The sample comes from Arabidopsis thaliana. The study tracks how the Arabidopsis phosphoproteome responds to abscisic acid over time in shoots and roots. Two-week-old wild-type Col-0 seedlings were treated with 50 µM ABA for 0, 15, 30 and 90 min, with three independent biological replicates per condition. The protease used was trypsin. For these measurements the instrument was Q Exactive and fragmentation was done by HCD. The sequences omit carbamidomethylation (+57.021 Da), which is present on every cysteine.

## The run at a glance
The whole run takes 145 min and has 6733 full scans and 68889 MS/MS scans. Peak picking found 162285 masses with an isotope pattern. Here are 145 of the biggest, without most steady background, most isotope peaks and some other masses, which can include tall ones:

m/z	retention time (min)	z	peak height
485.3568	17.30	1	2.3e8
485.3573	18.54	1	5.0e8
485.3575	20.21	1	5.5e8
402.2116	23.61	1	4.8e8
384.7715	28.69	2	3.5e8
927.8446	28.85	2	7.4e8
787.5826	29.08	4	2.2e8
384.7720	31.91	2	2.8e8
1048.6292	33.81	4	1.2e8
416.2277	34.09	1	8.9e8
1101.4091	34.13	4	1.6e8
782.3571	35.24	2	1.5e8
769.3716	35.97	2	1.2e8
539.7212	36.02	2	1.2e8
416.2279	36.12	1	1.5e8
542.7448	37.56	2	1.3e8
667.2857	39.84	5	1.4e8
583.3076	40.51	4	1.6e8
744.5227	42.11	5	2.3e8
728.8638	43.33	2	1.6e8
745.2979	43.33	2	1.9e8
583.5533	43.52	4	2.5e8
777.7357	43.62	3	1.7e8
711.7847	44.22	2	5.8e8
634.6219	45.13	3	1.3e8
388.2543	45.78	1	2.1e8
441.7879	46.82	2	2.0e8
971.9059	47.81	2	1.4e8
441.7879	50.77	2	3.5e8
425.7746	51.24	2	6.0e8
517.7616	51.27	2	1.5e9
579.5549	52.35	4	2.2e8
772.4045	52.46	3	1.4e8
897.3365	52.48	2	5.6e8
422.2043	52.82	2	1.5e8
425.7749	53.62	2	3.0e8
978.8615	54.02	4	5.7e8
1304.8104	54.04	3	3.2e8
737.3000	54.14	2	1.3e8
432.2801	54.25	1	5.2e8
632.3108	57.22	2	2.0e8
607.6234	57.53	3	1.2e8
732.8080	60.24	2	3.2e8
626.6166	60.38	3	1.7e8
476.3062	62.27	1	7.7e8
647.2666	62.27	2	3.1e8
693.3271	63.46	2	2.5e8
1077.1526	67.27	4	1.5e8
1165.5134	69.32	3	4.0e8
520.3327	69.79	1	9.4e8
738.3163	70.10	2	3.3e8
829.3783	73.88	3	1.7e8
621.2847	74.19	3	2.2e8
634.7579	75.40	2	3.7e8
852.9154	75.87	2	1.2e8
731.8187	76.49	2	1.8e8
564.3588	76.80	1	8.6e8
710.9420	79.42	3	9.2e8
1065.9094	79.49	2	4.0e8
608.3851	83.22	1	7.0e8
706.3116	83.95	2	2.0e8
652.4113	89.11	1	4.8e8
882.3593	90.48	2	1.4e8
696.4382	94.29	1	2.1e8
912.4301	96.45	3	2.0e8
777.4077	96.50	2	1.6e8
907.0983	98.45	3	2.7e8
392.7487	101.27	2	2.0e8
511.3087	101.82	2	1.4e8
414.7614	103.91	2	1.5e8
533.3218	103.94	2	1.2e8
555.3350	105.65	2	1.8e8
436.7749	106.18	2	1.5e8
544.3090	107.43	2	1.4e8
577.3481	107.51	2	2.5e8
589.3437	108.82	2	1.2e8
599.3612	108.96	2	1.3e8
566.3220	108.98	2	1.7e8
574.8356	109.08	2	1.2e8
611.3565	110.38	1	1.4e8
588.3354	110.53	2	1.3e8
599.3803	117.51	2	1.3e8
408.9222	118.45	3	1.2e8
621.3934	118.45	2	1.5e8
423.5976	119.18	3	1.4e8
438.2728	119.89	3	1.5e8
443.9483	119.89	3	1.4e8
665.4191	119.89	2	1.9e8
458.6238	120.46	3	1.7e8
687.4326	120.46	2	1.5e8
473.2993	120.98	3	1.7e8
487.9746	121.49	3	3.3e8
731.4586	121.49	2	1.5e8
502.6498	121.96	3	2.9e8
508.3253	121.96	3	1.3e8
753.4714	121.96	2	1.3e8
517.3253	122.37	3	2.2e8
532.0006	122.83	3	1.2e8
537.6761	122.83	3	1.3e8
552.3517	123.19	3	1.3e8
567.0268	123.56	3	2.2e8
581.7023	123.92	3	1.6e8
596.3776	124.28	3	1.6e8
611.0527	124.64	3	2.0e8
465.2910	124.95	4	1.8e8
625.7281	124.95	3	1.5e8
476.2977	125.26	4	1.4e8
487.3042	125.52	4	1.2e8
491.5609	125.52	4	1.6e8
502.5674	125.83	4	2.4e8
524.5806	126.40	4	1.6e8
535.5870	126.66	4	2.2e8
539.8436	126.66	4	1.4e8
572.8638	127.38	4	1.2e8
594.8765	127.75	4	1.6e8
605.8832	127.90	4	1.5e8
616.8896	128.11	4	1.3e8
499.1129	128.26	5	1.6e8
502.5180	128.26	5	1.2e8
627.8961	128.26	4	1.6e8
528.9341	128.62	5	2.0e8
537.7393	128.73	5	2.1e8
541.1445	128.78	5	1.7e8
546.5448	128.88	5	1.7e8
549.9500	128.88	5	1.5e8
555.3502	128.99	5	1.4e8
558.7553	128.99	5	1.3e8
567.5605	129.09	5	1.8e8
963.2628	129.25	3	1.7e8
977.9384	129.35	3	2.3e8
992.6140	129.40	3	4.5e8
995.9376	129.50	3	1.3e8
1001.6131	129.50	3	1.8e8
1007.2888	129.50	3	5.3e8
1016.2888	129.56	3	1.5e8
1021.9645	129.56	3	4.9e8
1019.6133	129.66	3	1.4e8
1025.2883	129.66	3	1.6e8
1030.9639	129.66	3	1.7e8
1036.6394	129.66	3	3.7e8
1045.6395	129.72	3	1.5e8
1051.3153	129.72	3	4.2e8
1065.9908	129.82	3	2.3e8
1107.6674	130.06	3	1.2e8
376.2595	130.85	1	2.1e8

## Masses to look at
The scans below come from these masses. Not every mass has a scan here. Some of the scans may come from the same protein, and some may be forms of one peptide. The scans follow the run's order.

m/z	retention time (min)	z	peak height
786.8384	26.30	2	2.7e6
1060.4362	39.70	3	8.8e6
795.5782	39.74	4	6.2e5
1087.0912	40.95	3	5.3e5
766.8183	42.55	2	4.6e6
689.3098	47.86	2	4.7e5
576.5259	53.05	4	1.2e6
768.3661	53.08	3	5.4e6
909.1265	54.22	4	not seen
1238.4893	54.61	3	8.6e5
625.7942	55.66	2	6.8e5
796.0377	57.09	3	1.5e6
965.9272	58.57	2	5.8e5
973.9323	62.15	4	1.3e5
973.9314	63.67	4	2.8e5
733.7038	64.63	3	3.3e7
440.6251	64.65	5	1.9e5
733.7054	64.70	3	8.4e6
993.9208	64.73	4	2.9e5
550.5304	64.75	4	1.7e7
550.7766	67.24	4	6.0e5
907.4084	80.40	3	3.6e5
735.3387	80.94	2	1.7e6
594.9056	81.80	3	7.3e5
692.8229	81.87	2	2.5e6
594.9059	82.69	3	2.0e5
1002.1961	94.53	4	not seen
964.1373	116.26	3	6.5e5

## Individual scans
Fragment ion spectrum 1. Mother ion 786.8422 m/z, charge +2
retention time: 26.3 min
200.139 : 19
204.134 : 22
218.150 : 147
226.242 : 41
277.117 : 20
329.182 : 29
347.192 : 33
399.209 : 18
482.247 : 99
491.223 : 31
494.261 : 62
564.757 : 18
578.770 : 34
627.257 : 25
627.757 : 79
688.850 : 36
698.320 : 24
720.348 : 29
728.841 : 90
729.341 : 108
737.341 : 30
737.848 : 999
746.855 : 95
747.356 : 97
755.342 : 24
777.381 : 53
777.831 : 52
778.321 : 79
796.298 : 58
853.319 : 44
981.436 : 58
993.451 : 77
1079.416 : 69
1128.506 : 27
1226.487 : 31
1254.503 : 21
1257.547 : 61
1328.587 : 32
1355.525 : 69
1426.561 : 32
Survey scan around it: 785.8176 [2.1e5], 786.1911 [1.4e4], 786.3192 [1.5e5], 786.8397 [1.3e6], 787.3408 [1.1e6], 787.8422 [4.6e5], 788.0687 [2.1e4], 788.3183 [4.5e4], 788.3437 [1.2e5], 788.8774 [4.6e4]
Matches:
* RQNT[Phospho]SEGPEFEAK 98%
Protein: Protein DNA-DAMAGE INDUCIBLE 1 (DDI1, Q1EBV4)
Annotation:
200.139,y_2-H2O
218.150,y_2
277.117,internal EF
329.182,y_3-H2O
347.192,y_3
399.209,b_3
482.247,b_4-H3PO4
491.223,b_9-H3PO4++
494.261,y_4
564.757,b_10-H3PO4++
698.320,b_6-H3PO4
737.848,precursor-H3PO4++
755.342,b_7-H3PO4
777.381,y_7
777.831,precursor-H2O++
778.321,precursor-NH3++
796.298,b_6
853.319,b_7
981.436,b_9-H3PO4
993.451,y_9
1079.416,b_9
1128.506,b_10-H3PO4
1226.487,b_10
1257.547,b_11-H3PO4
1328.587,b_12-H3PO4
1355.525,b_11
1426.561,b_12

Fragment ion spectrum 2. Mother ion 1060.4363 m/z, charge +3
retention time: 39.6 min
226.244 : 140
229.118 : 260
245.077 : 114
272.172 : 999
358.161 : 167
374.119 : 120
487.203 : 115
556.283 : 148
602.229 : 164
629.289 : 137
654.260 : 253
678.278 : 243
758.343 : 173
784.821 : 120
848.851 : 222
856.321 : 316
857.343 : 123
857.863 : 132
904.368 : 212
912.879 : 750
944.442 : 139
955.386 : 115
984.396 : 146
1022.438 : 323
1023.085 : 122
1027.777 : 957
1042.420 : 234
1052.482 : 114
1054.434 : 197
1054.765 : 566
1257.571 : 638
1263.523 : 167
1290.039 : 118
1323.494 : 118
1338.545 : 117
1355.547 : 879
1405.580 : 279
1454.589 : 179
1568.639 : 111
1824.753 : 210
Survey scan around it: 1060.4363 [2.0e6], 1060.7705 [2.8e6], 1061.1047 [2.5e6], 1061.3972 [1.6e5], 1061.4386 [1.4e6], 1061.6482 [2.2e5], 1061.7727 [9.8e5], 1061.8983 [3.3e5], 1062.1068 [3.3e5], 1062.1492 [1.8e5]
Matches:
* LDEEDEDDDKHLNQQPSESVSDSQS[Phospho]PR 95%
Protein: BSD domain-containing protein (AN1_LOCUS26921, A0A654GEY5)
Annotation:
229.118,b_2
245.077,internal DE
272.172,y_2
358.161,b_3
374.119,internal DEE
487.203,b_4
556.283,y_5-H3PO4
602.229,b_5
629.289,y_12-H3PO4++
654.260,y_5
678.278,y_12++
758.343,y_7-H3PO4
784.821,b_13++
848.851,b_14++
856.321,y_7
904.368,b_15-NH3++
912.879,b_15++
944.442,y_9-H3PO4
955.386,y_8
984.396,y_25+++
1027.777,precursor-H3PO4+++
1042.420,y_9
1052.482,y_18++
1054.434,precursor-H2O+++
1054.765,precursor-NH3+++
1257.571,y_12-H3PO4
1263.523,b_22++
1323.494,b_11-H2O
1355.547,y_12
1405.580,b_25-H3PO4++
1454.589,b_12
1568.639,b_13
1824.753,b_15

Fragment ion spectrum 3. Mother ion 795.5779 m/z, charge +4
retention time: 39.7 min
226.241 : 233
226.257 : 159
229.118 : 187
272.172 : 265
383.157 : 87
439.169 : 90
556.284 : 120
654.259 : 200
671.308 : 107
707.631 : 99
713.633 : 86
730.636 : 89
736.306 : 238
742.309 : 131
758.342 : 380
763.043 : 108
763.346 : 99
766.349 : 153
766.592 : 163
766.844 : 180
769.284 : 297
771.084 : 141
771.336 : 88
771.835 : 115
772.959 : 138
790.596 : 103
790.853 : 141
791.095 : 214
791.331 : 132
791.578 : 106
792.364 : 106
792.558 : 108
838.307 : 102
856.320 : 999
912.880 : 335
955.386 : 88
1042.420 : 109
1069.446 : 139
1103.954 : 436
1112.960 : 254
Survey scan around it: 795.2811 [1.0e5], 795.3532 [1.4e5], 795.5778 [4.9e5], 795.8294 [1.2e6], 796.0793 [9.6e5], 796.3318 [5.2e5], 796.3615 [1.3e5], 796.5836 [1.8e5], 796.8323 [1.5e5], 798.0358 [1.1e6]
Same neutral mass as scan 2, at another charge and at about the same time. Recurring here: that scan's b_2, b_15++, y_2, y_5, y_7, y_8 and y_9.
Matches:
* LDEEDEDDDKHLNQQPSESVSDSQS[Phospho]PR 90%
Protein: BSD domain-containing protein (AN1_LOCUS26921, A0A654GEY5)
Annotation:
229.118,b_2
272.172,y_2
439.169,y_3
556.284,y_5-H3PO4
654.259,y_5
671.308,y_6-H3PO4
742.309,y_13++
758.342,y_7-H3PO4
769.284,y_6
771.084,precursor-H3PO4++++
771.336,precursor-H3PO4++++ iso1
838.307,y_7-H2O
856.320,y_7
912.880,b_15++
955.386,y_8
1042.420,y_9
1069.446,b_18++
1103.954,b_19-H2O++
1112.960,b_19++

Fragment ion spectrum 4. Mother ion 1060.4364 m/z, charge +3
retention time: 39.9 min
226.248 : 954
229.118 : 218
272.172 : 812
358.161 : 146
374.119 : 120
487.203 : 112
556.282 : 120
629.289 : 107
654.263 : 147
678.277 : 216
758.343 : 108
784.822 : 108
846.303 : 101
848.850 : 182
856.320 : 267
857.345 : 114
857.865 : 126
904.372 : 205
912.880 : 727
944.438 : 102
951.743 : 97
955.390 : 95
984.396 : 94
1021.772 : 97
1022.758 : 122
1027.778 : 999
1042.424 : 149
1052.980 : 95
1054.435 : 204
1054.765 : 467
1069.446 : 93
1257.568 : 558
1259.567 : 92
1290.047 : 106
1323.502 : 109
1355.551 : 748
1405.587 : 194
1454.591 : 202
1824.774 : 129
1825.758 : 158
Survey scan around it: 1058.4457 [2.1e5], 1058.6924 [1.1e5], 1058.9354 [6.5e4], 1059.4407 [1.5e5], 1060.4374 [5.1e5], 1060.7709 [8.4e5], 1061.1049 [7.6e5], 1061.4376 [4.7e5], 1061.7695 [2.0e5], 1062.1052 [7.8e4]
The same precursor as scan 2 and at about the same time. Recurring here: scan 2's y_2, y_5, y_7, y_8, y_9, y_12, y_12++ and y_25+++.
Matches:
* LDEEDEDDDKHLNQQPSESVSDSQS[Phospho]PR 95%
Protein: BSD domain-containing protein (AN1_LOCUS26921, A0A654GEY5)
Annotation:
229.118,b_2
272.172,y_2
358.161,b_3
374.119,internal DEE
487.203,b_4
556.282,y_5-H3PO4
629.289,y_12-H3PO4++
654.263,y_5
678.277,y_12++
758.343,y_7-H3PO4
784.822,b_13++
846.303,b_7
848.850,b_14++
856.320,y_7
904.372,b_15-NH3++
912.880,b_15++
944.438,y_9-H3PO4
955.390,y_8
984.396,y_25+++
1027.778,precursor-H3PO4+++
1042.424,y_9
1054.435,precursor-H2O+++
1054.765,precursor-NH3+++
1069.446,b_18++
1257.568,y_12-H3PO4
1323.502,b_11-H2O
1355.551,y_12
1405.587,b_25-H3PO4++
1454.591,b_12

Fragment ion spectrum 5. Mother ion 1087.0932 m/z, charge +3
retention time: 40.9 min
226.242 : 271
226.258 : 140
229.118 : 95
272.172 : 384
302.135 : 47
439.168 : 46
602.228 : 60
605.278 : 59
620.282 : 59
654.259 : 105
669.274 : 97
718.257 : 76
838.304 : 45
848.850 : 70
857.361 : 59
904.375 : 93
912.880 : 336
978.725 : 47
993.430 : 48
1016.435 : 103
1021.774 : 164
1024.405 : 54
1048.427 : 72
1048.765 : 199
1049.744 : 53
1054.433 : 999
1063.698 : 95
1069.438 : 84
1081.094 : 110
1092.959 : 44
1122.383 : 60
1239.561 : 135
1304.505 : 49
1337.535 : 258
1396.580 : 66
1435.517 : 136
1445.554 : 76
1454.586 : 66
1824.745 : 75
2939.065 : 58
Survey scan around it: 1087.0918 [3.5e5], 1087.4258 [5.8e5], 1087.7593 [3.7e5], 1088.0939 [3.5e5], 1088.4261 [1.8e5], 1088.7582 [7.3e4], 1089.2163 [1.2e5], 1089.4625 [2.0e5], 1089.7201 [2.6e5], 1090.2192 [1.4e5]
Relative to scan 4, this peptide measures about 79.97 Da heavier. The peaks in common include that scan's b_2, b_12, b_14++, b_15++, b_18++, y_2 and y_5. Moved by the same mass, divided by the ion's charge: that scan's y_9 to 1122.383, y_12 to 1435.517, y_12++ to 718.257.
Matches:
* LDEEDEDDDKHLNQQPSESVS[Phospho]DSQS[Phospho]PR 80%
* LDEEDEDDDKHLNQQPSES[Phospho]VSDSQS[Phospho]PR 5%
Protein: BSD domain-containing protein (AN1_LOCUS26921, A0A654GEY5)
Annotation (top candidate):
229.118,b_2
272.172,y_2
439.168,y_3
602.228,b_5
654.259,y_5
669.274,y_12-H3PO4++
718.257,y_12++
838.304,y_7-H3PO4
848.850,b_14++
912.880,b_15++
1024.405,y_9-H3PO4
1054.433,precursor-H3PO4+++
1069.438,b_18++
1081.094,precursor-H2O+++
1122.383,y_9
1337.535,y_12-H3PO4
1435.517,y_12
1445.554,b_25-H3PO4++
1454.586,b_12
1824.745,b_15

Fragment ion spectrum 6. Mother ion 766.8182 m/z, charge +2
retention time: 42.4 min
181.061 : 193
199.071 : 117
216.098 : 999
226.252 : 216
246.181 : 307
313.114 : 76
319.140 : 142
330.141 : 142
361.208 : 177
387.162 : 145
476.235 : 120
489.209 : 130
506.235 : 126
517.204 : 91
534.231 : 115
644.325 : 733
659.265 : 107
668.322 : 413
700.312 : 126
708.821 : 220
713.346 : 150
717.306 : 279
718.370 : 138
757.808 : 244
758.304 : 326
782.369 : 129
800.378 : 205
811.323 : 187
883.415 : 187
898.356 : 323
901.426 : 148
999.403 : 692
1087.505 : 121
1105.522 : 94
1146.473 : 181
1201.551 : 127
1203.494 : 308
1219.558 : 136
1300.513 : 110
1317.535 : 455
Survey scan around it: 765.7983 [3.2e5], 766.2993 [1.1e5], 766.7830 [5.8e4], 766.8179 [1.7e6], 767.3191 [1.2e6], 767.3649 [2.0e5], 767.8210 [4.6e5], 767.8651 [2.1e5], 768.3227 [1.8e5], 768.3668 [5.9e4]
Matches:
* SQNGFTSS[Phospho]PADDVK 99%
Protein: hypothetical protein (At4g22140, A0A178UYA0)
Annotation:
199.071,b_2-NH3
216.098,b_2
246.181,y_2
313.114,b_3-NH3
319.140,internal NGF
330.141,b_3
361.208,y_3
387.162,b_4
476.235,y_4
506.235,a_5
517.204,b_5-NH3
534.231,b_5
644.325,y_6
713.346,y_7-H3PO4
757.808,precursor-H2O++
758.304,precursor-NH3++
800.378,y_8-H3PO4
811.323,y_7
898.356,y_8
901.426,y_9-H3PO4
999.403,y_9
1105.522,y_11-H3PO4
1146.473,y_10
1203.494,y_11
1219.558,y_12-H3PO4
1300.513,y_12-NH3
1317.535,y_12

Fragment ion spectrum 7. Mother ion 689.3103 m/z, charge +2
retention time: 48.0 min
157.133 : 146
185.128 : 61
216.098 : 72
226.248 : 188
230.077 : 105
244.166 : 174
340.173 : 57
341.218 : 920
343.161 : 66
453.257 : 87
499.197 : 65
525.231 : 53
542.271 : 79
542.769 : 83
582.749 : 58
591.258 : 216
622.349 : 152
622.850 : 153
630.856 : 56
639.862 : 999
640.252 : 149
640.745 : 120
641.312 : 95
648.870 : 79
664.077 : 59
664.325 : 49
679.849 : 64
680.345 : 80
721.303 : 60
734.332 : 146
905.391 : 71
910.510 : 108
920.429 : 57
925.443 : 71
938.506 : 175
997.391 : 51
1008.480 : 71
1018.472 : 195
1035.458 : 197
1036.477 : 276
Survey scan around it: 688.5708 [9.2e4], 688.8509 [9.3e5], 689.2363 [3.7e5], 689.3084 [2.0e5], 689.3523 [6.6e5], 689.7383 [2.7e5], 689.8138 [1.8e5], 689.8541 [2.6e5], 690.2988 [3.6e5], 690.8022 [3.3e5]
Matches:
* NDIDSVSEEVDR 90%
Protein: FAD synthase (C24_LOCUS21036, A0A5S9Y1A7)
Annotation:
230.077,b_2
343.161,b_3
734.332,y_6
920.429,y_8
1035.458,y_9

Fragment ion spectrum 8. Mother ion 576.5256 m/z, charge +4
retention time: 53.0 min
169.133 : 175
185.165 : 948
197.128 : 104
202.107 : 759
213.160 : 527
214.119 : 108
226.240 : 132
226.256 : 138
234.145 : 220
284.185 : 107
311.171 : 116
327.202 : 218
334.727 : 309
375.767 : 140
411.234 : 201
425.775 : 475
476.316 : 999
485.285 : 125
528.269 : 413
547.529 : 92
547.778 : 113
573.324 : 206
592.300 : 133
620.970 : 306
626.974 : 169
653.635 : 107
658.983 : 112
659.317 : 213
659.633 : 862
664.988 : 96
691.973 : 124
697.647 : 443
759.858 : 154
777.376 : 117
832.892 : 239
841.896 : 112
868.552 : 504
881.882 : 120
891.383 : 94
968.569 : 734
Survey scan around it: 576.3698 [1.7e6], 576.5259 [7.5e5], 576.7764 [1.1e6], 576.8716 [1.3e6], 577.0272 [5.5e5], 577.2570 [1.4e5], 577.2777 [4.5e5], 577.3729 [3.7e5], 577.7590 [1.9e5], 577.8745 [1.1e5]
Matches:
* IVNPVESS[Phospho]DVETDKHPIESK 45%
* IVNPVES[Phospho]SDVETDKHPIESK 45%
Protein: BSD domain-containing protein (AN1_LOCUS26921, A0A654GEY5)
Annotation (top candidate):
185.165,a_2
213.160,b_2
234.145,y_2
311.171,internal VNP
327.202,b_3
573.324,y_5
592.300,y_10++
659.633,y_17+++
697.647,y_18+++
777.376,y_14-H3PO4++
841.896,y_15-H3PO4++
881.882,y_15-H2O++

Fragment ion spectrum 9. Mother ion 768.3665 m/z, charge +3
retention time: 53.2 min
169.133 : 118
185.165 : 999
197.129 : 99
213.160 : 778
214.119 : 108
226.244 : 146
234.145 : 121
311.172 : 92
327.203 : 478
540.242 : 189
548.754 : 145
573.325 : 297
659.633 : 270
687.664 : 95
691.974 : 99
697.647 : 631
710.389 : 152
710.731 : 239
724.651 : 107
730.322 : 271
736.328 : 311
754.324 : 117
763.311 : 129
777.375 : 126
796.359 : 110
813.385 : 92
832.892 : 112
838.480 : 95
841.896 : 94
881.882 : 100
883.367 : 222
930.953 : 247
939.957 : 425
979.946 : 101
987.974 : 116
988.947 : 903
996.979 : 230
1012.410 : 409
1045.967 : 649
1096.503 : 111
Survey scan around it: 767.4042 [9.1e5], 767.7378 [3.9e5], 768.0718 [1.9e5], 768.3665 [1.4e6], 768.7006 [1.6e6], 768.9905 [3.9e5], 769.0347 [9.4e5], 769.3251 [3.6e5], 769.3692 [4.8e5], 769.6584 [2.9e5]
Matches:
* IVNPVESSDVET[Phospho]DKHPIESK 40%
* IVNPVES[Phospho]SDVETDKHPIESK 25%
* IVNPVESS[Phospho]DVETDKHPIESK 20%
Protein: BSD domain-containing protein (AN1_LOCUS26921, A0A654GEY5)
Annotation (top candidate):
169.133,internal PV-CO
185.165,a_2
197.129,internal PV
213.160,b_2
214.119,internal VN
234.145,y_2
311.172,internal VNP
327.203,b_3
573.325,y_5
659.633,y_17+++
697.647,y_18+++
710.389,y_6
730.322,y_12-H2O++
777.375,y_14-H3PO4++
838.480,y_7
841.896,y_15-H3PO4++
881.882,y_15-H2O++
939.957,y_17-H3PO4++
979.946,y_17-H2O++
988.947,y_17++
996.979,y_18-H3PO4++
1045.967,y_18++

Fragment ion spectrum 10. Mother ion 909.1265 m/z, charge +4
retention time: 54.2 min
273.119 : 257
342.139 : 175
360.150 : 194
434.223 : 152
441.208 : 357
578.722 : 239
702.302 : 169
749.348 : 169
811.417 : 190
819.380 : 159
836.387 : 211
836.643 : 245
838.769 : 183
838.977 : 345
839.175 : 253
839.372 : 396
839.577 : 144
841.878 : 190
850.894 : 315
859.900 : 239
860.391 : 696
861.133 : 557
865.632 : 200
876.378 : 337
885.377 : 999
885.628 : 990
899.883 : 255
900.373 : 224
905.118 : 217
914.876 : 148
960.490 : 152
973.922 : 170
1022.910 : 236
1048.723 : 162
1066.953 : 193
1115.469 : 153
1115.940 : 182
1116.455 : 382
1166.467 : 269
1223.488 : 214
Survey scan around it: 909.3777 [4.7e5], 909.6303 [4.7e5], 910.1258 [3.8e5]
Matches:
* SNASVGNGSVEDANTDASEVSKDDAGPAS[Phospho]EEEKSEA 70%
* SNASVGNGSVEDANTDASEVSKDDAGPASEEEKS[Phospho]EA 20%
Protein: WPP domain-containing protein 2 (WPP2, Q9C500)
Annotation (top candidate):
273.119,b_3
342.139,b_4-H2O
360.150,b_4
434.223,y_4
441.208,b_5-H2O
578.722,y_10++
914.876,y_17++
973.922,y_19-H3PO4++
1022.910,y_19++
1066.953,y_21-H3PO4++
1115.940,y_21++
1166.467,y_22++
1223.488,y_23++

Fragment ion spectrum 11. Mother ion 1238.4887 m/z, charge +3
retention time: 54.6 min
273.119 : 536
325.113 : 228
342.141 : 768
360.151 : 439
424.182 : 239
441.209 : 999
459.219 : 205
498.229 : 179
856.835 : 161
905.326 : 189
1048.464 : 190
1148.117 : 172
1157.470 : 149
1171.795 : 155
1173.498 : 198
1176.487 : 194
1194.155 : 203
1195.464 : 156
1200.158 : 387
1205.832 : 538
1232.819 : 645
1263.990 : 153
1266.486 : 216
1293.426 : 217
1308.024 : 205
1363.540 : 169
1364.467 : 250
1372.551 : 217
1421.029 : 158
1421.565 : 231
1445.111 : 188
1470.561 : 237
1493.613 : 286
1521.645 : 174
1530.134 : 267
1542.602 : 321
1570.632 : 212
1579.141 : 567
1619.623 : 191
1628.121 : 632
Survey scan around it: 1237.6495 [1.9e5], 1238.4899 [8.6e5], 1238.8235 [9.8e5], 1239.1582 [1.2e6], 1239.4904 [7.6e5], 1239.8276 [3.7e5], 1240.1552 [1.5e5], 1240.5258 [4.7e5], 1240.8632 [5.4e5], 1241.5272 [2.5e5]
Matches:
* SNASVGNGSVEDANTDASEVSKDDAGPAS[Phospho]EEEKS[Phospho]EA 90%
Protein: WPP domain-containing protein 2 (WPP2, Q9C500)
Annotation:
273.119,b_3
342.141,b_4-H2O
360.151,b_4
441.209,b_5-H2O
459.219,b_5
498.229,b_6-H2O
905.326,y_16++
1157.470,y_22-H3PO4++
1205.832,precursor-H3PO4+++
1232.819,precursor-NH3+++
1266.486,y_12-H3PO4
1293.426,y_11
1364.467,y_12
1421.029,y_26++
1421.565,y_27-H3PO4++
1470.561,y_27++
1493.613,y_29-H3PO4++
1542.602,y_29++
1579.141,y_31-H3PO4++
1628.121,y_31++

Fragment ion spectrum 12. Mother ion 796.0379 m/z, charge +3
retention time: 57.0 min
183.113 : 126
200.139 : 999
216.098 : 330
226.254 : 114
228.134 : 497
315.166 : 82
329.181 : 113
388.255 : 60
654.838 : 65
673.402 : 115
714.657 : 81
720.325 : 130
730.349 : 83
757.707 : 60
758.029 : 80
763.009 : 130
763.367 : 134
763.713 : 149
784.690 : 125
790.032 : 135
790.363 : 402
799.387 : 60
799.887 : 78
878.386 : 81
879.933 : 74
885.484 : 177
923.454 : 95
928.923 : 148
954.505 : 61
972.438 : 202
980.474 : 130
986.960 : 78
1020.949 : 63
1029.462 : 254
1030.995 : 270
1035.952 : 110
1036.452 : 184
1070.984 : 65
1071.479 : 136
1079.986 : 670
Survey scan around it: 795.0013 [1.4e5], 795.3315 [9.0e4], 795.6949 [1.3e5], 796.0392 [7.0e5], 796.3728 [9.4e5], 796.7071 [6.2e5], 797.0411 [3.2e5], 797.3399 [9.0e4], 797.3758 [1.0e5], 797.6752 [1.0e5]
Matches:
* NLTNSGSDSSDKKS[Phospho]PDWVQLK 98%
Protein: BSD domain-containing protein (AN1_LOCUS26921, A0A654GEY5)
Annotation:
200.139,a_2
216.098,internal TN
228.134,b_2
329.181,b_3
388.255,y_3
654.838,y_10++
673.402,y_5
720.325,y_19+++
790.032,precursor-H2O+++
790.363,precursor-NH3+++
799.387,y_13++
799.887,y_13++ iso1
879.933,y_16-H3PO4++
885.484,y_7
923.454,y_17-H3PO4++
928.923,y_16++
954.505,y_8-H3PO4
972.438,y_17++
980.474,y_18-H3PO4++
1020.949,y_18-NH3++
1029.462,y_18++
1030.995,y_19-H3PO4++
1070.984,y_19-H2O++
1071.479,y_19-NH3++
1079.986,y_19++

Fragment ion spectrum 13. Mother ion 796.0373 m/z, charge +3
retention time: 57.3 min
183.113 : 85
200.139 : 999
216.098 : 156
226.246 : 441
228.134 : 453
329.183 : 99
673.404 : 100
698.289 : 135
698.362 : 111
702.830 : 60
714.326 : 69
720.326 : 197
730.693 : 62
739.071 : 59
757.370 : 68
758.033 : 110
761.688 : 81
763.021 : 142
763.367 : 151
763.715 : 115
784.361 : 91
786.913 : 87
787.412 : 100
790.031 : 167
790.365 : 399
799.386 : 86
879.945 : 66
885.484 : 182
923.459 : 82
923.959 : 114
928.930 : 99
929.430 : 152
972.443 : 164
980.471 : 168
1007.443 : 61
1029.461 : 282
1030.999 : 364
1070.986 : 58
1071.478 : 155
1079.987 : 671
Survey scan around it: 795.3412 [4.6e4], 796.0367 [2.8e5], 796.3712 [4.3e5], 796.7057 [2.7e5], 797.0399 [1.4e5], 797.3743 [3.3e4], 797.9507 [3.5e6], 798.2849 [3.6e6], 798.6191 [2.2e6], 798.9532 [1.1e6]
Same precursor as scan 12 and at about the same time. Recurring here: that scan's y_5, y_7, y_13++, y_16++, y_17++, y_18++, y_19++ and y_19+++.
Matches:
* NLTNSGSDSSDKKS[Phospho]PDWVQLK 80%
* NLTNSGSDS[Phospho]SDKKSPDWVQLK 5%
* NLTNSGSDSS[Phospho]DKKSPDWVQLK 5%
Protein: BSD domain-containing protein (AN1_LOCUS26921, A0A654GEY5)
Annotation (top candidate):
200.139,a_2
216.098,internal TN
228.134,b_2
329.183,b_3
673.404,y_5
720.326,y_19+++
790.031,precursor-H2O+++
790.365,precursor-NH3+++
799.386,y_13++
879.945,y_16-H3PO4++
885.484,y_7
923.459,y_17-H3PO4++
923.959,y_17-H3PO4++ iso1
928.930,y_16++
929.430,y_16++ iso1
972.443,y_17++
980.471,y_18-H3PO4++
1029.461,y_18++
1030.999,y_19-H3PO4++
1070.986,y_19-H2O++
1071.478,y_19-NH3++
1079.987,y_19++

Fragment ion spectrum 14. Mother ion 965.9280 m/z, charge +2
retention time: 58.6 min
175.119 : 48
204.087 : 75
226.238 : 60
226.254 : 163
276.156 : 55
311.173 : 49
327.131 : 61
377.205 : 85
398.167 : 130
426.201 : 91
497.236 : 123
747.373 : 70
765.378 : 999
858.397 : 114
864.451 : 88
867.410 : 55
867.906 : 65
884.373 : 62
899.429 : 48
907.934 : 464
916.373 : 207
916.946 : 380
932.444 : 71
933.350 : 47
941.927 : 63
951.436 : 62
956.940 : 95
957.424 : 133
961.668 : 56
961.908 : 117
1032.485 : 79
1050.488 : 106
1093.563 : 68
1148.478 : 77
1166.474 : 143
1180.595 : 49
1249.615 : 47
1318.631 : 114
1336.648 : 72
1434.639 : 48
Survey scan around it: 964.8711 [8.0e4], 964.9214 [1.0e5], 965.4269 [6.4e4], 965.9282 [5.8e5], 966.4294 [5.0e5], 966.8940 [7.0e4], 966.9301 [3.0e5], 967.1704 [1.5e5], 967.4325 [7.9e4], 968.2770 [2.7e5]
Matches:
* VPNDASS[Phospho]SGATVPSGFTEK 65%
* VPNDAS[Phospho]SSGATVPSGFTEK 25%
* VPNDASSS[Phospho]GATVPSGFTEK 5%
Protein: Protein DNA-DAMAGE INDUCIBLE 1 (DDI1, Q1EBV4)
Annotation (top candidate):
276.156,y_2
311.173,b_3
327.131,internal PND
377.205,y_3
398.167,internal PNDA
426.201,b_4
497.236,b_5
747.373,y_7-H2O
765.378,y_7
864.451,y_8
867.410,y_18-H3PO4++
867.906,y_18-H3PO4++ iso1
916.373,y_18++
916.946,precursor-H3PO4++
957.424,precursor-NH3++
1093.563,y_11
1148.478,b_12-H2O
1166.474,b_12
1180.595,y_12
1249.615,y_13-H3PO4
1336.648,y_14-H3PO4
1434.639,y_14

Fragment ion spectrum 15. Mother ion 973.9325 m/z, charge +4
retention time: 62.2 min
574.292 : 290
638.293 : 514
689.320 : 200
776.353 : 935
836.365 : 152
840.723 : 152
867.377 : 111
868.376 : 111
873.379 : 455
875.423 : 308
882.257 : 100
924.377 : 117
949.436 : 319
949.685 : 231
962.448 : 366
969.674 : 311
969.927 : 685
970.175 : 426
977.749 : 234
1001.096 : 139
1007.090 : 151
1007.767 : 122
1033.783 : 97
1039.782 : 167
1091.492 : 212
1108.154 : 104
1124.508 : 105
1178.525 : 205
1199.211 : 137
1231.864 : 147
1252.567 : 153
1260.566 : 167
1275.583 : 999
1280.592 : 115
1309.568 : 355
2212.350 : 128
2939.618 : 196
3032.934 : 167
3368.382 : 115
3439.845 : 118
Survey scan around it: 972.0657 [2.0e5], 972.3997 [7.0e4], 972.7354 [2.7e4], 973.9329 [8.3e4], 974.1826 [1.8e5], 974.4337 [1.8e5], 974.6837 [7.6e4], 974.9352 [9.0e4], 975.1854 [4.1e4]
Matches:
* SIANS[Phospho]LKLDEEDEDDDKHLNQQPSESVSDSQSPR 50%
* S[Phospho]IANSLKLDEEDEDDDKHLNQQPSESVSDSQSPR 40%
Protein: BSD domain-containing protein (AN1_LOCUS26921, A0A654GEY5)
Annotation (top candidate):
574.292,y_5
638.293,y_12++
689.320,y_6
776.353,y_7
873.379,b_22+++
875.423,y_8
949.436,precursor-H3PO4++++
949.685,precursor-H3PO4++++ iso1
962.448,y_9
969.674,precursor-NH3++++
969.927,precursor-NH3++++ iso1
970.175,precursor-NH3++++ iso2
977.749,b_25+++
1033.783,y_27+++
1039.782,b_27+++
1091.492,y_10
1178.525,y_11
1260.566,b_22-H3PO4++
1275.583,y_12
1280.592,b_11
1309.568,b_22++

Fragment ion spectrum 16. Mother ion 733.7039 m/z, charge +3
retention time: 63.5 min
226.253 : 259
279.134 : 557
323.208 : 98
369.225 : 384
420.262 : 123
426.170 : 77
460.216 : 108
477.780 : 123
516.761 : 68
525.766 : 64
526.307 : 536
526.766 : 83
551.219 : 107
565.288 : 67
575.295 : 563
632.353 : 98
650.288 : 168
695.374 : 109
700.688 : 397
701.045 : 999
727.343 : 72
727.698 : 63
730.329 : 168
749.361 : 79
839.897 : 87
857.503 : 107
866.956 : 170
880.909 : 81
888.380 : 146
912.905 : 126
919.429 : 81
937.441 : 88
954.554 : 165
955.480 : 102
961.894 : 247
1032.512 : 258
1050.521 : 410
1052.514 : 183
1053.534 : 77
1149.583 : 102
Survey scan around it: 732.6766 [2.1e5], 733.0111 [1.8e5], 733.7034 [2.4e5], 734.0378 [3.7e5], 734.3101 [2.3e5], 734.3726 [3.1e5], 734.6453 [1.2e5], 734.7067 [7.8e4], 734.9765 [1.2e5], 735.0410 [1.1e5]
Matches:
* PSDNHVVTSLPPPKPPS[Phospho]PPR 90%
Protein: Proline-rich receptor-like protein kinase PERK1 (PERK1, Q9LV48)
Annotation:
323.208,internal PPK
369.225,y_3
420.262,internal PPPK
460.216,b_9-H2O++
477.780,y_9-H3PO4++
516.761,b_10-H2O++
525.766,b_10++
526.307,y_10-H3PO4++
526.766,y_9++
551.219,b_5
565.288,b_11-H2O++
575.295,y_10++
632.353,y_6-H3PO4
650.288,b_6
701.045,precursor-H3PO4+++
727.698,precursor-H2O+++
730.329,y_6
749.361,b_7
857.503,y_8-H3PO4
866.956,b_17-H3PO4++
919.429,b_9-H2O
937.441,b_9
954.554,y_9-H3PO4
955.480,y_8
1032.512,b_10-H2O
1050.521,b_10
1052.514,y_9
1149.583,y_10

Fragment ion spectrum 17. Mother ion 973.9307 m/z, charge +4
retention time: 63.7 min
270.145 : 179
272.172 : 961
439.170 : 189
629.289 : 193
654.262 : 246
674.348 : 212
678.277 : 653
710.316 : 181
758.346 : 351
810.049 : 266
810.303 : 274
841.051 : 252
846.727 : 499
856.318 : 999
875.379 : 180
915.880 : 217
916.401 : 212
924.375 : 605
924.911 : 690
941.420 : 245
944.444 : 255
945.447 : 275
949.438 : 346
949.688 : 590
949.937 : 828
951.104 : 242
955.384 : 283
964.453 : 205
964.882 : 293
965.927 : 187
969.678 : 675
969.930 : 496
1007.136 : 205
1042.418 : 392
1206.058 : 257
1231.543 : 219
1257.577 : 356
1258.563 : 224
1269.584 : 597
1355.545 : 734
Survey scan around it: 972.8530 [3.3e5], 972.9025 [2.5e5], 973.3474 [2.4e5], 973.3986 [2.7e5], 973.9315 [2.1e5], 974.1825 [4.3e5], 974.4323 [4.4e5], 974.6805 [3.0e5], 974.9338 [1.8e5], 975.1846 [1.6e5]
Against scan 4, this peptide measures about 713.41 Da heavier. The peaks in common include scan 4's y_2, y_5, y_7, y_8, y_9, y_12 and y_12++. Moved by the same mass, divided by the ion's charge: that scan's b_15++ to 1269.584 (b_22++ here).
Matches:
* SIANSLKLDEEDEDDDKHLNQQPSESVSDSQS[Phospho]PR 60%
Protein: BSD domain-containing protein (AN1_LOCUS26921, A0A654GEY5), if the peptide is right
Annotation:
272.172,y_2
439.170,y_3
629.289,y_12-H3PO4++
654.262,y_5
678.277,y_12++
758.346,y_7-H3PO4
846.727,b_22+++
856.318,y_7
944.444,y_9-H3PO4
945.447,y_9-H3PO4 iso1
949.438,precursor-H3PO4++++
949.688,precursor-H3PO4++++ iso1
949.937,precursor-H3PO4++++ iso2
951.104,b_25+++
955.384,y_8
969.678,precursor-NH3++++
969.930,precursor-NH3++++ iso1
1042.418,y_9
1231.543,y_32+++
1257.577,y_12-H3PO4
1269.584,b_22++
1355.545,y_12

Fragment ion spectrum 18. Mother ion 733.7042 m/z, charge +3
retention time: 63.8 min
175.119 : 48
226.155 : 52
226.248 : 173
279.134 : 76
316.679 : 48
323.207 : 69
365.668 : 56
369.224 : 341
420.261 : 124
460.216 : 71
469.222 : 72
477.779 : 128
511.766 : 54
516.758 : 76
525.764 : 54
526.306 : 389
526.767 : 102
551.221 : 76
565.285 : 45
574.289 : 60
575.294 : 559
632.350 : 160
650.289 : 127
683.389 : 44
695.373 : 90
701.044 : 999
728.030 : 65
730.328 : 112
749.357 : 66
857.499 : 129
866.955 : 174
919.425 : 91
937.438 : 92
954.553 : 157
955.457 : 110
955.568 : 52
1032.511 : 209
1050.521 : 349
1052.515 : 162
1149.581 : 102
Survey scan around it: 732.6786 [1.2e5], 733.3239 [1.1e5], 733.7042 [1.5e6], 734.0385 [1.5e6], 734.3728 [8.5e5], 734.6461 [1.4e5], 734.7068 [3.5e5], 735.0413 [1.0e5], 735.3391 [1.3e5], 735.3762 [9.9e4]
Same precursor as scan 16 and at about the same time. Shared peaks include scan 16's b_9, b_10, b_10++, y_3, y_6, y_9++, y_10 and y_10++.
Matches:
* PSDNHVVTSLPPPKPPS[Phospho]PPR 90%
Protein: Proline-rich receptor-like protein kinase PERK1 (PERK1, Q9LV48)
Annotation:
175.119,y_1
226.155,internal PK
316.679,y_6-H3PO4++
323.207,internal PPK
365.668,y_6++
369.224,y_3
420.261,internal PPPK
460.216,b_9-H2O++
469.222,b_9++
477.779,y_9-H3PO4++
516.758,b_10-H2O++
525.764,b_10++
526.306,y_10-H3PO4++
526.767,y_9++
551.221,b_5
565.285,b_11-H2O++
574.289,b_11++
575.294,y_10++
632.350,y_6-H3PO4
650.289,b_6
701.044,precursor-H3PO4+++
728.030,precursor-NH3+++
730.328,y_6
749.357,b_7
857.499,y_8-H3PO4
866.955,b_17-H3PO4++
919.425,b_9-H2O
937.438,b_9
954.553,y_9-H3PO4
1032.511,b_10-H2O
1050.521,b_10
1149.581,y_10

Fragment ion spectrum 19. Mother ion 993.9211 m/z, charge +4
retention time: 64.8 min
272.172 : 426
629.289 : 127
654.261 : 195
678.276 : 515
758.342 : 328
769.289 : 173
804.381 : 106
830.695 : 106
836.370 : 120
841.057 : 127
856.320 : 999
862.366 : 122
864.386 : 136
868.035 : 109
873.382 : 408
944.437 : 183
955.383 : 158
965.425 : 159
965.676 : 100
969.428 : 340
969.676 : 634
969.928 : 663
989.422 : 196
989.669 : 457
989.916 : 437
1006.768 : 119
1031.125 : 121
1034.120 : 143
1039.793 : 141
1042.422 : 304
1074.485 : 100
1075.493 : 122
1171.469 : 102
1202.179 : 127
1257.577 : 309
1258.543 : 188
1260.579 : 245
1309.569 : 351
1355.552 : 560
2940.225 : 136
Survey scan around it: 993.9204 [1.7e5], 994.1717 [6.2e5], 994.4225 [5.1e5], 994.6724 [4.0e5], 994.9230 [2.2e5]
Relative to scan 4, the neutral mass is about 793.37 Da heavier. Recurring here: that scan's y_2, y_5, y_7, y_8, y_9, y_12 and y_12++. Shifted by that mass, divided by the ion's charge: that scan's b_15++ to 1309.569 (b_22++ here).
Matches:
* SIANS[Phospho]LKLDEEDEDDDKHLNQQPSESVSDSQS[Phospho]PR 50%
* S[Phospho]IANSLKLDEEDEDDDKHLNQQPSESVSDSQS[Phospho]PR 30%
Protein: BSD domain-containing protein (AN1_LOCUS26921, A0A654GEY5), if the peptide is right
Annotation (top candidate):
272.172,y_2
629.289,y_12-H3PO4++
654.261,y_5
678.276,y_12++
758.342,y_7-H3PO4
769.289,y_6
830.695,b_21+++
856.320,y_7
873.382,b_22+++
944.437,y_9-H3PO4
955.383,y_8
969.428,precursor-H3PO4++++
969.676,precursor-H3PO4++++ iso1
969.928,precursor-H3PO4++++ iso2
989.422,precursor-H2O++++
989.669,precursor-NH3++++
989.916,precursor-NH3++++ iso1
1006.768,b_26+++
1039.793,b_27+++
1042.422,y_9
1075.493,b_19-H3PO4++
1171.469,y_10
1257.577,y_12-H3PO4
1260.579,b_22-H3PO4++
1309.569,b_22++
1355.552,y_12

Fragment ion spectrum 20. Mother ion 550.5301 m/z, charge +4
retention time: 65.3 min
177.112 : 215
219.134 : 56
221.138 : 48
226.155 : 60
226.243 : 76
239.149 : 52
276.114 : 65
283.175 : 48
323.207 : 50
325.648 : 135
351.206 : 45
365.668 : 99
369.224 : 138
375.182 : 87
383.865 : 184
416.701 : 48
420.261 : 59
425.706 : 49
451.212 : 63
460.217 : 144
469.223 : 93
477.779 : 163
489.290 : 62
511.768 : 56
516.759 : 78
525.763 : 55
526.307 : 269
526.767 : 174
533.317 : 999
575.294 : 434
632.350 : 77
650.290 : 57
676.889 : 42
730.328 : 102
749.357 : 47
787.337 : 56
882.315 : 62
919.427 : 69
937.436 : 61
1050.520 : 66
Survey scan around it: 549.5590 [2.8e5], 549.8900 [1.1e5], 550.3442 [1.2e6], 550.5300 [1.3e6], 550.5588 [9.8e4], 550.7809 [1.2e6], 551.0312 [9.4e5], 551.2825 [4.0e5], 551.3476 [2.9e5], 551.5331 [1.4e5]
The same neutral mass as scan 18, in a different charge state, but 2 min later. Shared peaks include scan 18's b_9++, b_10, b_10++, y_3, y_6, y_6++, y_9++ and y_10++.
Matches:
* PSDNHVVTSLPPPKPPS[Phospho]PPR 90%
Protein: Proline-rich receptor-like protein kinase PERK1 (PERK1, Q9LV48)
Annotation:
226.155,internal PK
276.114,b_5++
323.207,internal PPK
325.648,b_6++
365.668,y_6++
369.224,y_3
375.182,b_7++
383.865,y_10+++
416.701,b_8-H2O++
420.261,internal PPPK
425.706,b_8++
460.217,b_9-H2O++
469.223,b_9++
477.779,y_9-H3PO4++
516.759,b_10-H2O++
525.763,b_10++
526.307,y_10-H3PO4++
526.767,y_9++
575.294,y_10++
632.350,y_6-H3PO4
650.290,b_6
676.889,y_13-H3PO4++
730.328,y_6
749.357,b_7
919.427,b_9-H2O
937.436,b_9
1050.520,b_10

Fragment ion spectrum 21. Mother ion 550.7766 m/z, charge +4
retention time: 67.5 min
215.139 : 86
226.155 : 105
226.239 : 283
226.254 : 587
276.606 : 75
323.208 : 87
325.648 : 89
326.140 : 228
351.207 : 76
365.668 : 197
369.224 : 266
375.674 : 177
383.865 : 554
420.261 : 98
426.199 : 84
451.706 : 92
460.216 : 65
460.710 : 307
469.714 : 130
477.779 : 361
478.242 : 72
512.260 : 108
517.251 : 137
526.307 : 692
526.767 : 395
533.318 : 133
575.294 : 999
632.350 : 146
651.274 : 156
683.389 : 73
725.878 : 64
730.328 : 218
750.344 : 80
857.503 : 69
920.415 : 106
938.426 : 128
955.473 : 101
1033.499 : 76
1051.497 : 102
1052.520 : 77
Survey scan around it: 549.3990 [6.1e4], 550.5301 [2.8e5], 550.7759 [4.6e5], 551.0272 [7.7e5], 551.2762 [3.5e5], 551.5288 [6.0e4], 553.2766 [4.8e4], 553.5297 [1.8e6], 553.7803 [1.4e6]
Matches:
* PSDNHVVTSLPPPKPPS[Phospho]PPR selected as M+1 90%
Protein: Proline-rich receptor-like protein kinase PERK1 (PERK1, Q9LV48)
Annotation:
226.155,internal PK
323.208,internal PPK
325.648,b_6++
365.668,y_6++
369.224,y_3
383.865,y_10+++
420.261,internal PPPK
460.216,b_9-H2O++
460.710,b_9-NH3++
477.779,y_9-H3PO4++
478.242,y_8++
517.251,b_10-NH3++
526.307,y_10-H3PO4++
526.767,y_9++
575.294,y_10++
632.350,y_6-H3PO4
725.878,y_13++
730.328,y_6
857.503,y_8-H3PO4
920.415,b_9-NH3
955.473,y_8
1033.499,b_10-NH3
1052.520,y_9

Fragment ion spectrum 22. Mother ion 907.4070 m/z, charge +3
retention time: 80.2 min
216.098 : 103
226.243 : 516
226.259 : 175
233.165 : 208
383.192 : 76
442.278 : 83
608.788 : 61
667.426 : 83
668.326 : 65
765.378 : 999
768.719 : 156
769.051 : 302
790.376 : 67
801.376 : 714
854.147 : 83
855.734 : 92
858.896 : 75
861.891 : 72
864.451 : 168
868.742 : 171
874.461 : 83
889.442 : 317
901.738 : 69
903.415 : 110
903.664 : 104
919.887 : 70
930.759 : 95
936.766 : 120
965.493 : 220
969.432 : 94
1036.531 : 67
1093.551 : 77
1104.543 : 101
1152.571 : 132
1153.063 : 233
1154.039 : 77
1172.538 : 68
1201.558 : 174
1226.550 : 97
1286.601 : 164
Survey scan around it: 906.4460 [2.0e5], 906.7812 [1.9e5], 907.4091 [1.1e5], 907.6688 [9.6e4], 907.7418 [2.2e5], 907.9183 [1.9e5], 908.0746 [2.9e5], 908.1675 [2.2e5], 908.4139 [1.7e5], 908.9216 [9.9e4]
Matches:
* FLDEERVPNDASS[Phospho]SGATVPSGFTEK 35%
* FLDEERVPNDAS[Phospho]SSGATVPSGFTEK 25%
* FLDEERVPNDASSS[Phospho]GATVPSGFTEK 25%
Protein: Protein DNA-DAMAGE INDUCIBLE 1 (DDI1, Q1EBV4)
Annotation (top candidate):
216.098,internal SGA
233.165,a_2
383.192,y_7++
668.326,y_6
765.378,y_7
790.376,b_6
864.451,y_8
889.442,b_7
901.738,precursor-NH3+++
919.887,b_17-H2O++
965.493,y_9
1036.531,y_10
1093.551,y_11
1286.601,b_11

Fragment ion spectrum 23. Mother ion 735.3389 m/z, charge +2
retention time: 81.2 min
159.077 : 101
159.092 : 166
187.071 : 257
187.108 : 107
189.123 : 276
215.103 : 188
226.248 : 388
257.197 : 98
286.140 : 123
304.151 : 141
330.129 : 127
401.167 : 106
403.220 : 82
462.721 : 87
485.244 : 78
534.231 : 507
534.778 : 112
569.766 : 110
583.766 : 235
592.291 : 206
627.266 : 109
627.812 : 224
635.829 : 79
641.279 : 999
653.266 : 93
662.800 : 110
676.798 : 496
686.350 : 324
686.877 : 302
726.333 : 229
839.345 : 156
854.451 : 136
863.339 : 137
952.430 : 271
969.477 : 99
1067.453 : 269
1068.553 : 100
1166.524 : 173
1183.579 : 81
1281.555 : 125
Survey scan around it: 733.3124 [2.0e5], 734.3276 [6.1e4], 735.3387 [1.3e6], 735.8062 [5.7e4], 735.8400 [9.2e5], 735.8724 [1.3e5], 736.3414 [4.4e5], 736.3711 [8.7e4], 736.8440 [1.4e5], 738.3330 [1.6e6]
Matches:
* KKS[Phospho]NDWLDVDAV 99%
Protein: BSD domain-containing protein (AN1_LOCUS26921, A0A654GEY5)
Annotation:
159.077,internal DA-CO
159.092,Imm-W
187.071,internal DA
187.108,internal DV-CO
189.123,y_2
215.103,internal DV
257.197,b_2
286.140,y_3-H2O
304.151,y_3
330.129,internal DVD
401.167,internal DVDA
403.220,y_4
485.244,b_8-H3PO4++
534.231,b_8++
534.778,b_9-H3PO4++
583.766,b_9++
592.291,b_10-H3PO4++
627.812,b_11-H3PO4++
641.279,b_10++
653.266,b_5
676.798,b_11++
686.350,precursor-H3PO4++
726.333,precursor-H2O++
839.345,b_6
854.451,b_7-H3PO4
952.430,b_7
969.477,b_8-H3PO4
1067.453,b_8
1068.553,b_9-H3PO4
1166.524,b_9
1183.579,b_10-H3PO4
1281.555,b_10

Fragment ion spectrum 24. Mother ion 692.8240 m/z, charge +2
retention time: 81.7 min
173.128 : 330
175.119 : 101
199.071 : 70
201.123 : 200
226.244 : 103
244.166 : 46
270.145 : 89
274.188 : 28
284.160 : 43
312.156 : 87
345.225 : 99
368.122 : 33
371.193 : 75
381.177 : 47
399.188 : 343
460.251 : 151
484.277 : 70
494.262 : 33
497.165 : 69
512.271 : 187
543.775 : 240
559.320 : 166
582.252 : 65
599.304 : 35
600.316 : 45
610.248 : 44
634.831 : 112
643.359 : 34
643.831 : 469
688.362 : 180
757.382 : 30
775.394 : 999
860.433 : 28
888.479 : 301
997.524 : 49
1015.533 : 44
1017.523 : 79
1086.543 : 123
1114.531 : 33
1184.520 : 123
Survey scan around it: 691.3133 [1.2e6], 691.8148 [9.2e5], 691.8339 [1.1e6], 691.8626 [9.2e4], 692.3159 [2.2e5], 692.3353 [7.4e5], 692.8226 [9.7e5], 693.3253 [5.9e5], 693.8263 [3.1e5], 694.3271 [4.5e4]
Matches:
* SLS[Phospho]EISEVDAVR 99%
Protein: GRPD C-terminal domain-containing protein (At1g56230, A0A178W8A3)
Annotation:
173.128,a_2
175.119,y_1
201.123,b_2
270.145,b_3-H3PO4
274.188,y_2
345.225,y_3
368.122,b_3
399.188,b_4-H3PO4
460.251,y_4
497.165,b_4
512.271,b_5-H3PO4
543.775,y_10-H3PO4++
559.320,y_5
582.252,a_5
599.304,b_6-H3PO4
600.316,y_11-H3PO4++
610.248,b_5
643.831,precursor-H3PO4++
688.362,y_6
757.382,y_7-H2O
775.394,y_7
888.479,y_8
1017.523,y_9
1086.543,y_10-H3PO4
1184.520,y_10

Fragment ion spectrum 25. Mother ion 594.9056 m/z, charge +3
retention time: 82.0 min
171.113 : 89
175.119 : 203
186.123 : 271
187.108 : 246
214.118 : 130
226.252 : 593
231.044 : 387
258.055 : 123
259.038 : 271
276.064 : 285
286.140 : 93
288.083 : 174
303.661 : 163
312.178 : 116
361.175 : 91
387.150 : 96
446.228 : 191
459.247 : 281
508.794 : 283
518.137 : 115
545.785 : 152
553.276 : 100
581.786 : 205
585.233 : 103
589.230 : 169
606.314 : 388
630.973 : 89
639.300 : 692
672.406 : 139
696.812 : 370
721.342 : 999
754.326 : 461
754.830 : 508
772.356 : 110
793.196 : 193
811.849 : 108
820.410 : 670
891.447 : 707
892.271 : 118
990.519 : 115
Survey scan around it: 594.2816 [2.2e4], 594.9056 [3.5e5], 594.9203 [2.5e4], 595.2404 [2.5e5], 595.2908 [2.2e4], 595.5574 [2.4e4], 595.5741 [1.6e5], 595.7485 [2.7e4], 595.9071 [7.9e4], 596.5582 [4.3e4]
Matches:
* T[Phospho]ADS[Phospho]RSGGADVFFHR 35%
* T[Phospho]ADSRS[Phospho]GGADVFFHR 25%
* TADS[Phospho]RS[Phospho]GGADVFFHR 20%
* T[Phospho]ADS[Phospho]RSGGAVDFFHR 10%
Protein: Uncharacterized protein (AXX17_ATUG03520, A0A178U655), if the peptide is right
Annotation (top candidate):
175.119,y_1
286.140,internal ADV
303.661,y_4++
312.178,y_2
446.228,y_7++
459.247,y_3
589.230,precursor-NH3+++
606.314,y_4
820.410,y_6
891.447,y_7

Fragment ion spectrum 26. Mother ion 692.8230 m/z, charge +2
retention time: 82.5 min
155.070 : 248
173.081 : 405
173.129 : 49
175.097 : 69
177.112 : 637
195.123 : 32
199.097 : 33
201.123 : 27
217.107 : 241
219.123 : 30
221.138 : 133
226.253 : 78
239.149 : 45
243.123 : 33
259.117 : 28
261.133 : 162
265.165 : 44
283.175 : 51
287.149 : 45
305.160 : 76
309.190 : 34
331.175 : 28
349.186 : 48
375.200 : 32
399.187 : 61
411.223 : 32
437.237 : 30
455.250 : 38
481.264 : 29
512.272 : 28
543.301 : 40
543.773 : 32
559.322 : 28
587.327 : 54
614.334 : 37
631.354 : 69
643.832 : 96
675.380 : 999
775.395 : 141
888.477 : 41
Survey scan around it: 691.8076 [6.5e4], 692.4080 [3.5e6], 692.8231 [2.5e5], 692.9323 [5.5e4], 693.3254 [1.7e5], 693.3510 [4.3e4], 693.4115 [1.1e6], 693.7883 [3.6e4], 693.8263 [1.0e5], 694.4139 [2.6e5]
The same precursor as scan 24. Shared peaks include that scan's b_2, y_5, y_7 and y_8.
Matches:
* SLS[Phospho]EISEVDAVR 85%
Protein: GRPD C-terminal domain-containing protein (At1g56230, A0A178W8A3)
Annotation:
173.129,a_2
201.123,b_2
399.187,b_4-H3PO4
512.272,b_5-H3PO4
543.773,y_10-H3PO4++
559.322,y_5
643.832,precursor-H3PO4++
775.395,y_7
888.477,y_8

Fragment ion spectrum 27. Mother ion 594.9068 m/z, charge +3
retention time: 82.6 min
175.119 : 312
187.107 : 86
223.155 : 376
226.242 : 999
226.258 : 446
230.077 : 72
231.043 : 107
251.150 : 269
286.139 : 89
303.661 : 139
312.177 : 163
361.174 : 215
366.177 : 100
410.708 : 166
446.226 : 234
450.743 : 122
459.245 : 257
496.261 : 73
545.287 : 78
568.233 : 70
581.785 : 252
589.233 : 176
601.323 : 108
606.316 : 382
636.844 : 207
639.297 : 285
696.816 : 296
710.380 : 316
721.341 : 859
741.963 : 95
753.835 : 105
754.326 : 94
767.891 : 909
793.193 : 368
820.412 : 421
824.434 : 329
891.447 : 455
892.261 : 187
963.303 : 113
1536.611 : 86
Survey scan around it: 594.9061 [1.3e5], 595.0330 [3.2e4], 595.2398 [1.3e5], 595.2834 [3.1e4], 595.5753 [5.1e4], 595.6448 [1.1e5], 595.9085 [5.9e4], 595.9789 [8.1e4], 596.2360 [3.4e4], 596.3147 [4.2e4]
Matches:
* T[Phospho]ADS[Phospho]RSGGAVDFFHR 25%
* T[Phospho]ADS[Phospho]RSGGADVFFHR 20%
* TADS[Phospho]RS[Phospho]GGADVFFHR 15%
* T[Phospho]ADSRS[Phospho]GGADVFFHR 15%
Annotation (top candidate):
175.119,y_1
286.139,internal AVD
303.661,y_4++
312.177,y_2
361.174,y_5++
410.708,y_6++
446.226,y_7++
459.245,y_3
589.233,precursor-NH3+++
606.316,y_4
721.341,y_5
820.412,y_6
891.447,y_7
892.261,b_8
963.303,b_9

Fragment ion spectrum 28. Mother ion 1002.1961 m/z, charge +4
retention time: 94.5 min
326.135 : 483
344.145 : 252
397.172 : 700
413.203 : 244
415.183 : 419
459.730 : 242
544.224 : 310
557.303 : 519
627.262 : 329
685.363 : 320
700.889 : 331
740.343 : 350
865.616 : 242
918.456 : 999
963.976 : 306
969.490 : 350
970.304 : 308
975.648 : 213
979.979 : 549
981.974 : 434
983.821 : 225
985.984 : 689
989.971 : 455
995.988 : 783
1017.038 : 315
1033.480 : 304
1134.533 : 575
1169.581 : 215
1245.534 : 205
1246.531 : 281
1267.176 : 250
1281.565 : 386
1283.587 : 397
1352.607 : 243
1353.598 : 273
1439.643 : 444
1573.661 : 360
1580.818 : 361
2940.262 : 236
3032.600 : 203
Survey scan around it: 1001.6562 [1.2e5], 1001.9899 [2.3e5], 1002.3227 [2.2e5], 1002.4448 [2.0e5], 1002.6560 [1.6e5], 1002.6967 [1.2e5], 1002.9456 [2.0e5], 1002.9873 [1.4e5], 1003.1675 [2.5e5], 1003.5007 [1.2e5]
Matches:
* [Acetyl]-AETAETINTTISS[Phospho]PPPESESSTTISAM[Oxidation]TDPTSQEAASK 20%
* [Acetyl]-AETAET[Phospho]INTTISSPPPESESSTTISAM[Oxidation]TDPTSQEAASK 10%
* [Acetyl]-AETAETINT[Phospho]TISSPPPESESSTTISAM[Oxidation]TDPTSQEAASK 5%
* [Acetyl]-AETAETINTT[Phospho]ISSPPPESESSTTISAM[Oxidation]TDPTSQEAASK 5%
Protein: WPP domain-containing protein 2 (WPP2, Q9C500), if the peptide is right
Annotation (top candidate):
326.135,b_3-H2O
344.145,b_3
397.172,b_4-H2O
415.183,b_4
459.730,y_9++
544.224,b_5
627.262,b_6-H2O
740.343,b_7-H2O
918.456,y_9
1033.480,y_10
1134.533,y_11
1169.581,b_11-H2O
1281.565,y_12
1352.607,y_13
1439.643,y_14

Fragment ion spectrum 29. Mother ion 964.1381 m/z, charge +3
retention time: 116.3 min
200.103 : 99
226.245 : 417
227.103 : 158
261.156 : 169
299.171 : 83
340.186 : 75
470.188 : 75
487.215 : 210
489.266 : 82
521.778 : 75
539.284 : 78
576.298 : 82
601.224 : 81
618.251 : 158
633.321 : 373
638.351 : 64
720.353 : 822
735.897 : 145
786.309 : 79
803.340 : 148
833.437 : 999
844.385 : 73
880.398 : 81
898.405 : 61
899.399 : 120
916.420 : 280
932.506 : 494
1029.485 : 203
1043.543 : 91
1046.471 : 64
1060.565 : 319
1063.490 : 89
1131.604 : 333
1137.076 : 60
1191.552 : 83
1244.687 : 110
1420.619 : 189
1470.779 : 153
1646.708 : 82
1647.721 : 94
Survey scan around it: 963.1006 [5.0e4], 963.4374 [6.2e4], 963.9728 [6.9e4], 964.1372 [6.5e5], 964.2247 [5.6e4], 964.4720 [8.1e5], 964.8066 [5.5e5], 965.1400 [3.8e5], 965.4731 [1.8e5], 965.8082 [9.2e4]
Matches:
* GDSNLMGQLFQNDPELAQVISGSDLNK 99%
Protein: Protein DNA-DAMAGE INDUCIBLE 1 (DDI1, Q1EBV4)
Annotation:
200.103,internal AQ
227.103,internal PE
261.156,y_2
299.171,internal GQL
340.186,internal PEL
470.188,b_5-NH3
487.215,b_5
489.266,y_4
521.778,y_10-H2O++
539.284,internal PELAQ
576.298,y_5
601.224,b_6-NH3
618.251,b_6
633.321,y_6
638.351,internal PELAQV
720.353,y_7
735.897,y_14++
786.309,b_8-NH3
803.340,b_8
833.437,y_8
898.405,b_9-H2O
899.399,b_9-NH3
916.420,b_9
932.506,y_9
1043.543,y_10-NH3
1046.471,b_10-NH3
1060.565,y_10
1063.490,b_10
1131.604,y_11
1137.076,y_21++
1191.552,b_11
1244.687,y_12
1420.619,b_13
1470.779,y_14
1646.708,b_15
1647.721,b_15 iso1

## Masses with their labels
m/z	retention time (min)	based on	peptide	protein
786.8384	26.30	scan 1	RQNT[Phospho]SEGPEFEAK	DDI1
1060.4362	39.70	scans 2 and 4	LDEEDEDDDKHLNQQPSESVSDSQS[Phospho]PR	BSD domain-containing protein (A0A654GEY5)
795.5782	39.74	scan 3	LDEEDEDDDKHLNQQPSESVSDSQS[Phospho]PR	BSD domain-containing protein (A0A654GEY5)
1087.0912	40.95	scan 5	LDEEDEDDDKHLNQQPSESVS[Phospho]DSQS[Phospho]PR (site uncertain)	BSD domain-containing protein (A0A654GEY5)
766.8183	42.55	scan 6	SQNGFTSS[Phospho]PADDVK	hypothetical protein (A0A178UYA0)
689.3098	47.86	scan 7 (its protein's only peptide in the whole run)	NDIDSVSEEVDR	FAD synthase (A0A5S9Y1A7) (rests on one peptide)
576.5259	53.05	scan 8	IVNPVESS[Phospho]DVETDKHPIESK (site uncertain)	BSD domain-containing protein (A0A654GEY5)
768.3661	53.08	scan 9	IVNPVESSDVET[Phospho]DKHPIESK (site uncertain)	BSD domain-containing protein (A0A654GEY5)
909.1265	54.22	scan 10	SNASVGNGSVEDANTDASEVSKDDAGPAS[Phospho]EEEKSEA (site uncertain)	WPP2
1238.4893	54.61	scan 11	SNASVGNGSVEDANTDASEVSKDDAGPAS[Phospho]EEEKS[Phospho]EA	WPP2
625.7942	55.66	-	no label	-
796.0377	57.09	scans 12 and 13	NLTNSGSDSSDKKS[Phospho]PDWVQLK	BSD domain-containing protein (A0A654GEY5)
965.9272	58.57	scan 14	VPNDASS[Phospho]SGATVPSGFTEK (site uncertain)	DDI1
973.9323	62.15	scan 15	SIANS[Phospho]LKLDEEDEDDDKHLNQQPSESVSDSQSPR (site uncertain)	BSD domain-containing protein (A0A654GEY5)
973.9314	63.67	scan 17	SIANSLKLDEEDEDDDKHLNQQPSESVSDSQS[Phospho]PR (uncertain)	BSD domain-containing protein (A0A654GEY5), if the peptide is right
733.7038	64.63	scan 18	PSDNHVVTSLPPPKPPS[Phospho]PPR	PERK1
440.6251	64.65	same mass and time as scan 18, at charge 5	PSDNHVVTSLPPPKPPS[Phospho]PPR	PERK1
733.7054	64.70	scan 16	PSDNHVVTSLPPPKPPS[Phospho]PPR	PERK1
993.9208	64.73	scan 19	SIANS[Phospho]LKLDEEDEDDDKHLNQQPSESVSDSQS[Phospho]PR (uncertain)	BSD domain-containing protein (A0A654GEY5), if the peptide is right
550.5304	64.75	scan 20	PSDNHVVTSLPPPKPPS[Phospho]PPR	PERK1
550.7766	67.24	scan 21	PSDNHVVTSLPPPKPPS[Phospho]PPR selected as M+1	PERK1
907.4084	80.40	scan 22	FLDEERVPNDASS[Phospho]SGATVPSGFTEK (site uncertain)	DDI1
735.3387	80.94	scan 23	KKS[Phospho]NDWLDVDAV	BSD domain-containing protein (A0A654GEY5)
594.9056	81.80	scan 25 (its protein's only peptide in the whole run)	T[Phospho]ADS[Phospho]RSGGADVFFHR (only a guess)	Uncharacterized protein (A0A178U655), if the peptide is right (rests on one peptide)
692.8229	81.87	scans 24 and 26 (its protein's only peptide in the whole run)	SLS[Phospho]EISEVDAVR	GRPD C-terminal domain-containing protein (A0A178W8A3) (rests on one peptide)
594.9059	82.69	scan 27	T[Phospho]ADS[Phospho]RSGGAVDFFHR (only a guess)	-
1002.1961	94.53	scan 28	[Acetyl]-AETAETINTTISS[Phospho]PPPESESSTTISAM[Oxidation]TDPTSQEAASK (only a guess)	WPP2, if the peptide is right
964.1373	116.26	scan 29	GDSNLMGQLFQNDPELAQVISGSDLNK	DDI1

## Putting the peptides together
- Scans 1, 14, 22 and 29: 4 peptides of Protein DNA-DAMAGE INDUCIBLE 1 (DDI1, Q1EBV4). These scans cover residues 107-133, 328-352 and 367-379 of its 414 residues.
- Scans 2, 3, 4, 5, 8, 9, 12, 13, 15 and 23: 5 peptides of BSD domain-containing protein (AN1_LOCUS26921, A0A654GEY5). These scans cover residues 7-40, 287-306, 395-415 and 421-432 of its 432 residues. Scans 17 and 19 may belong here too.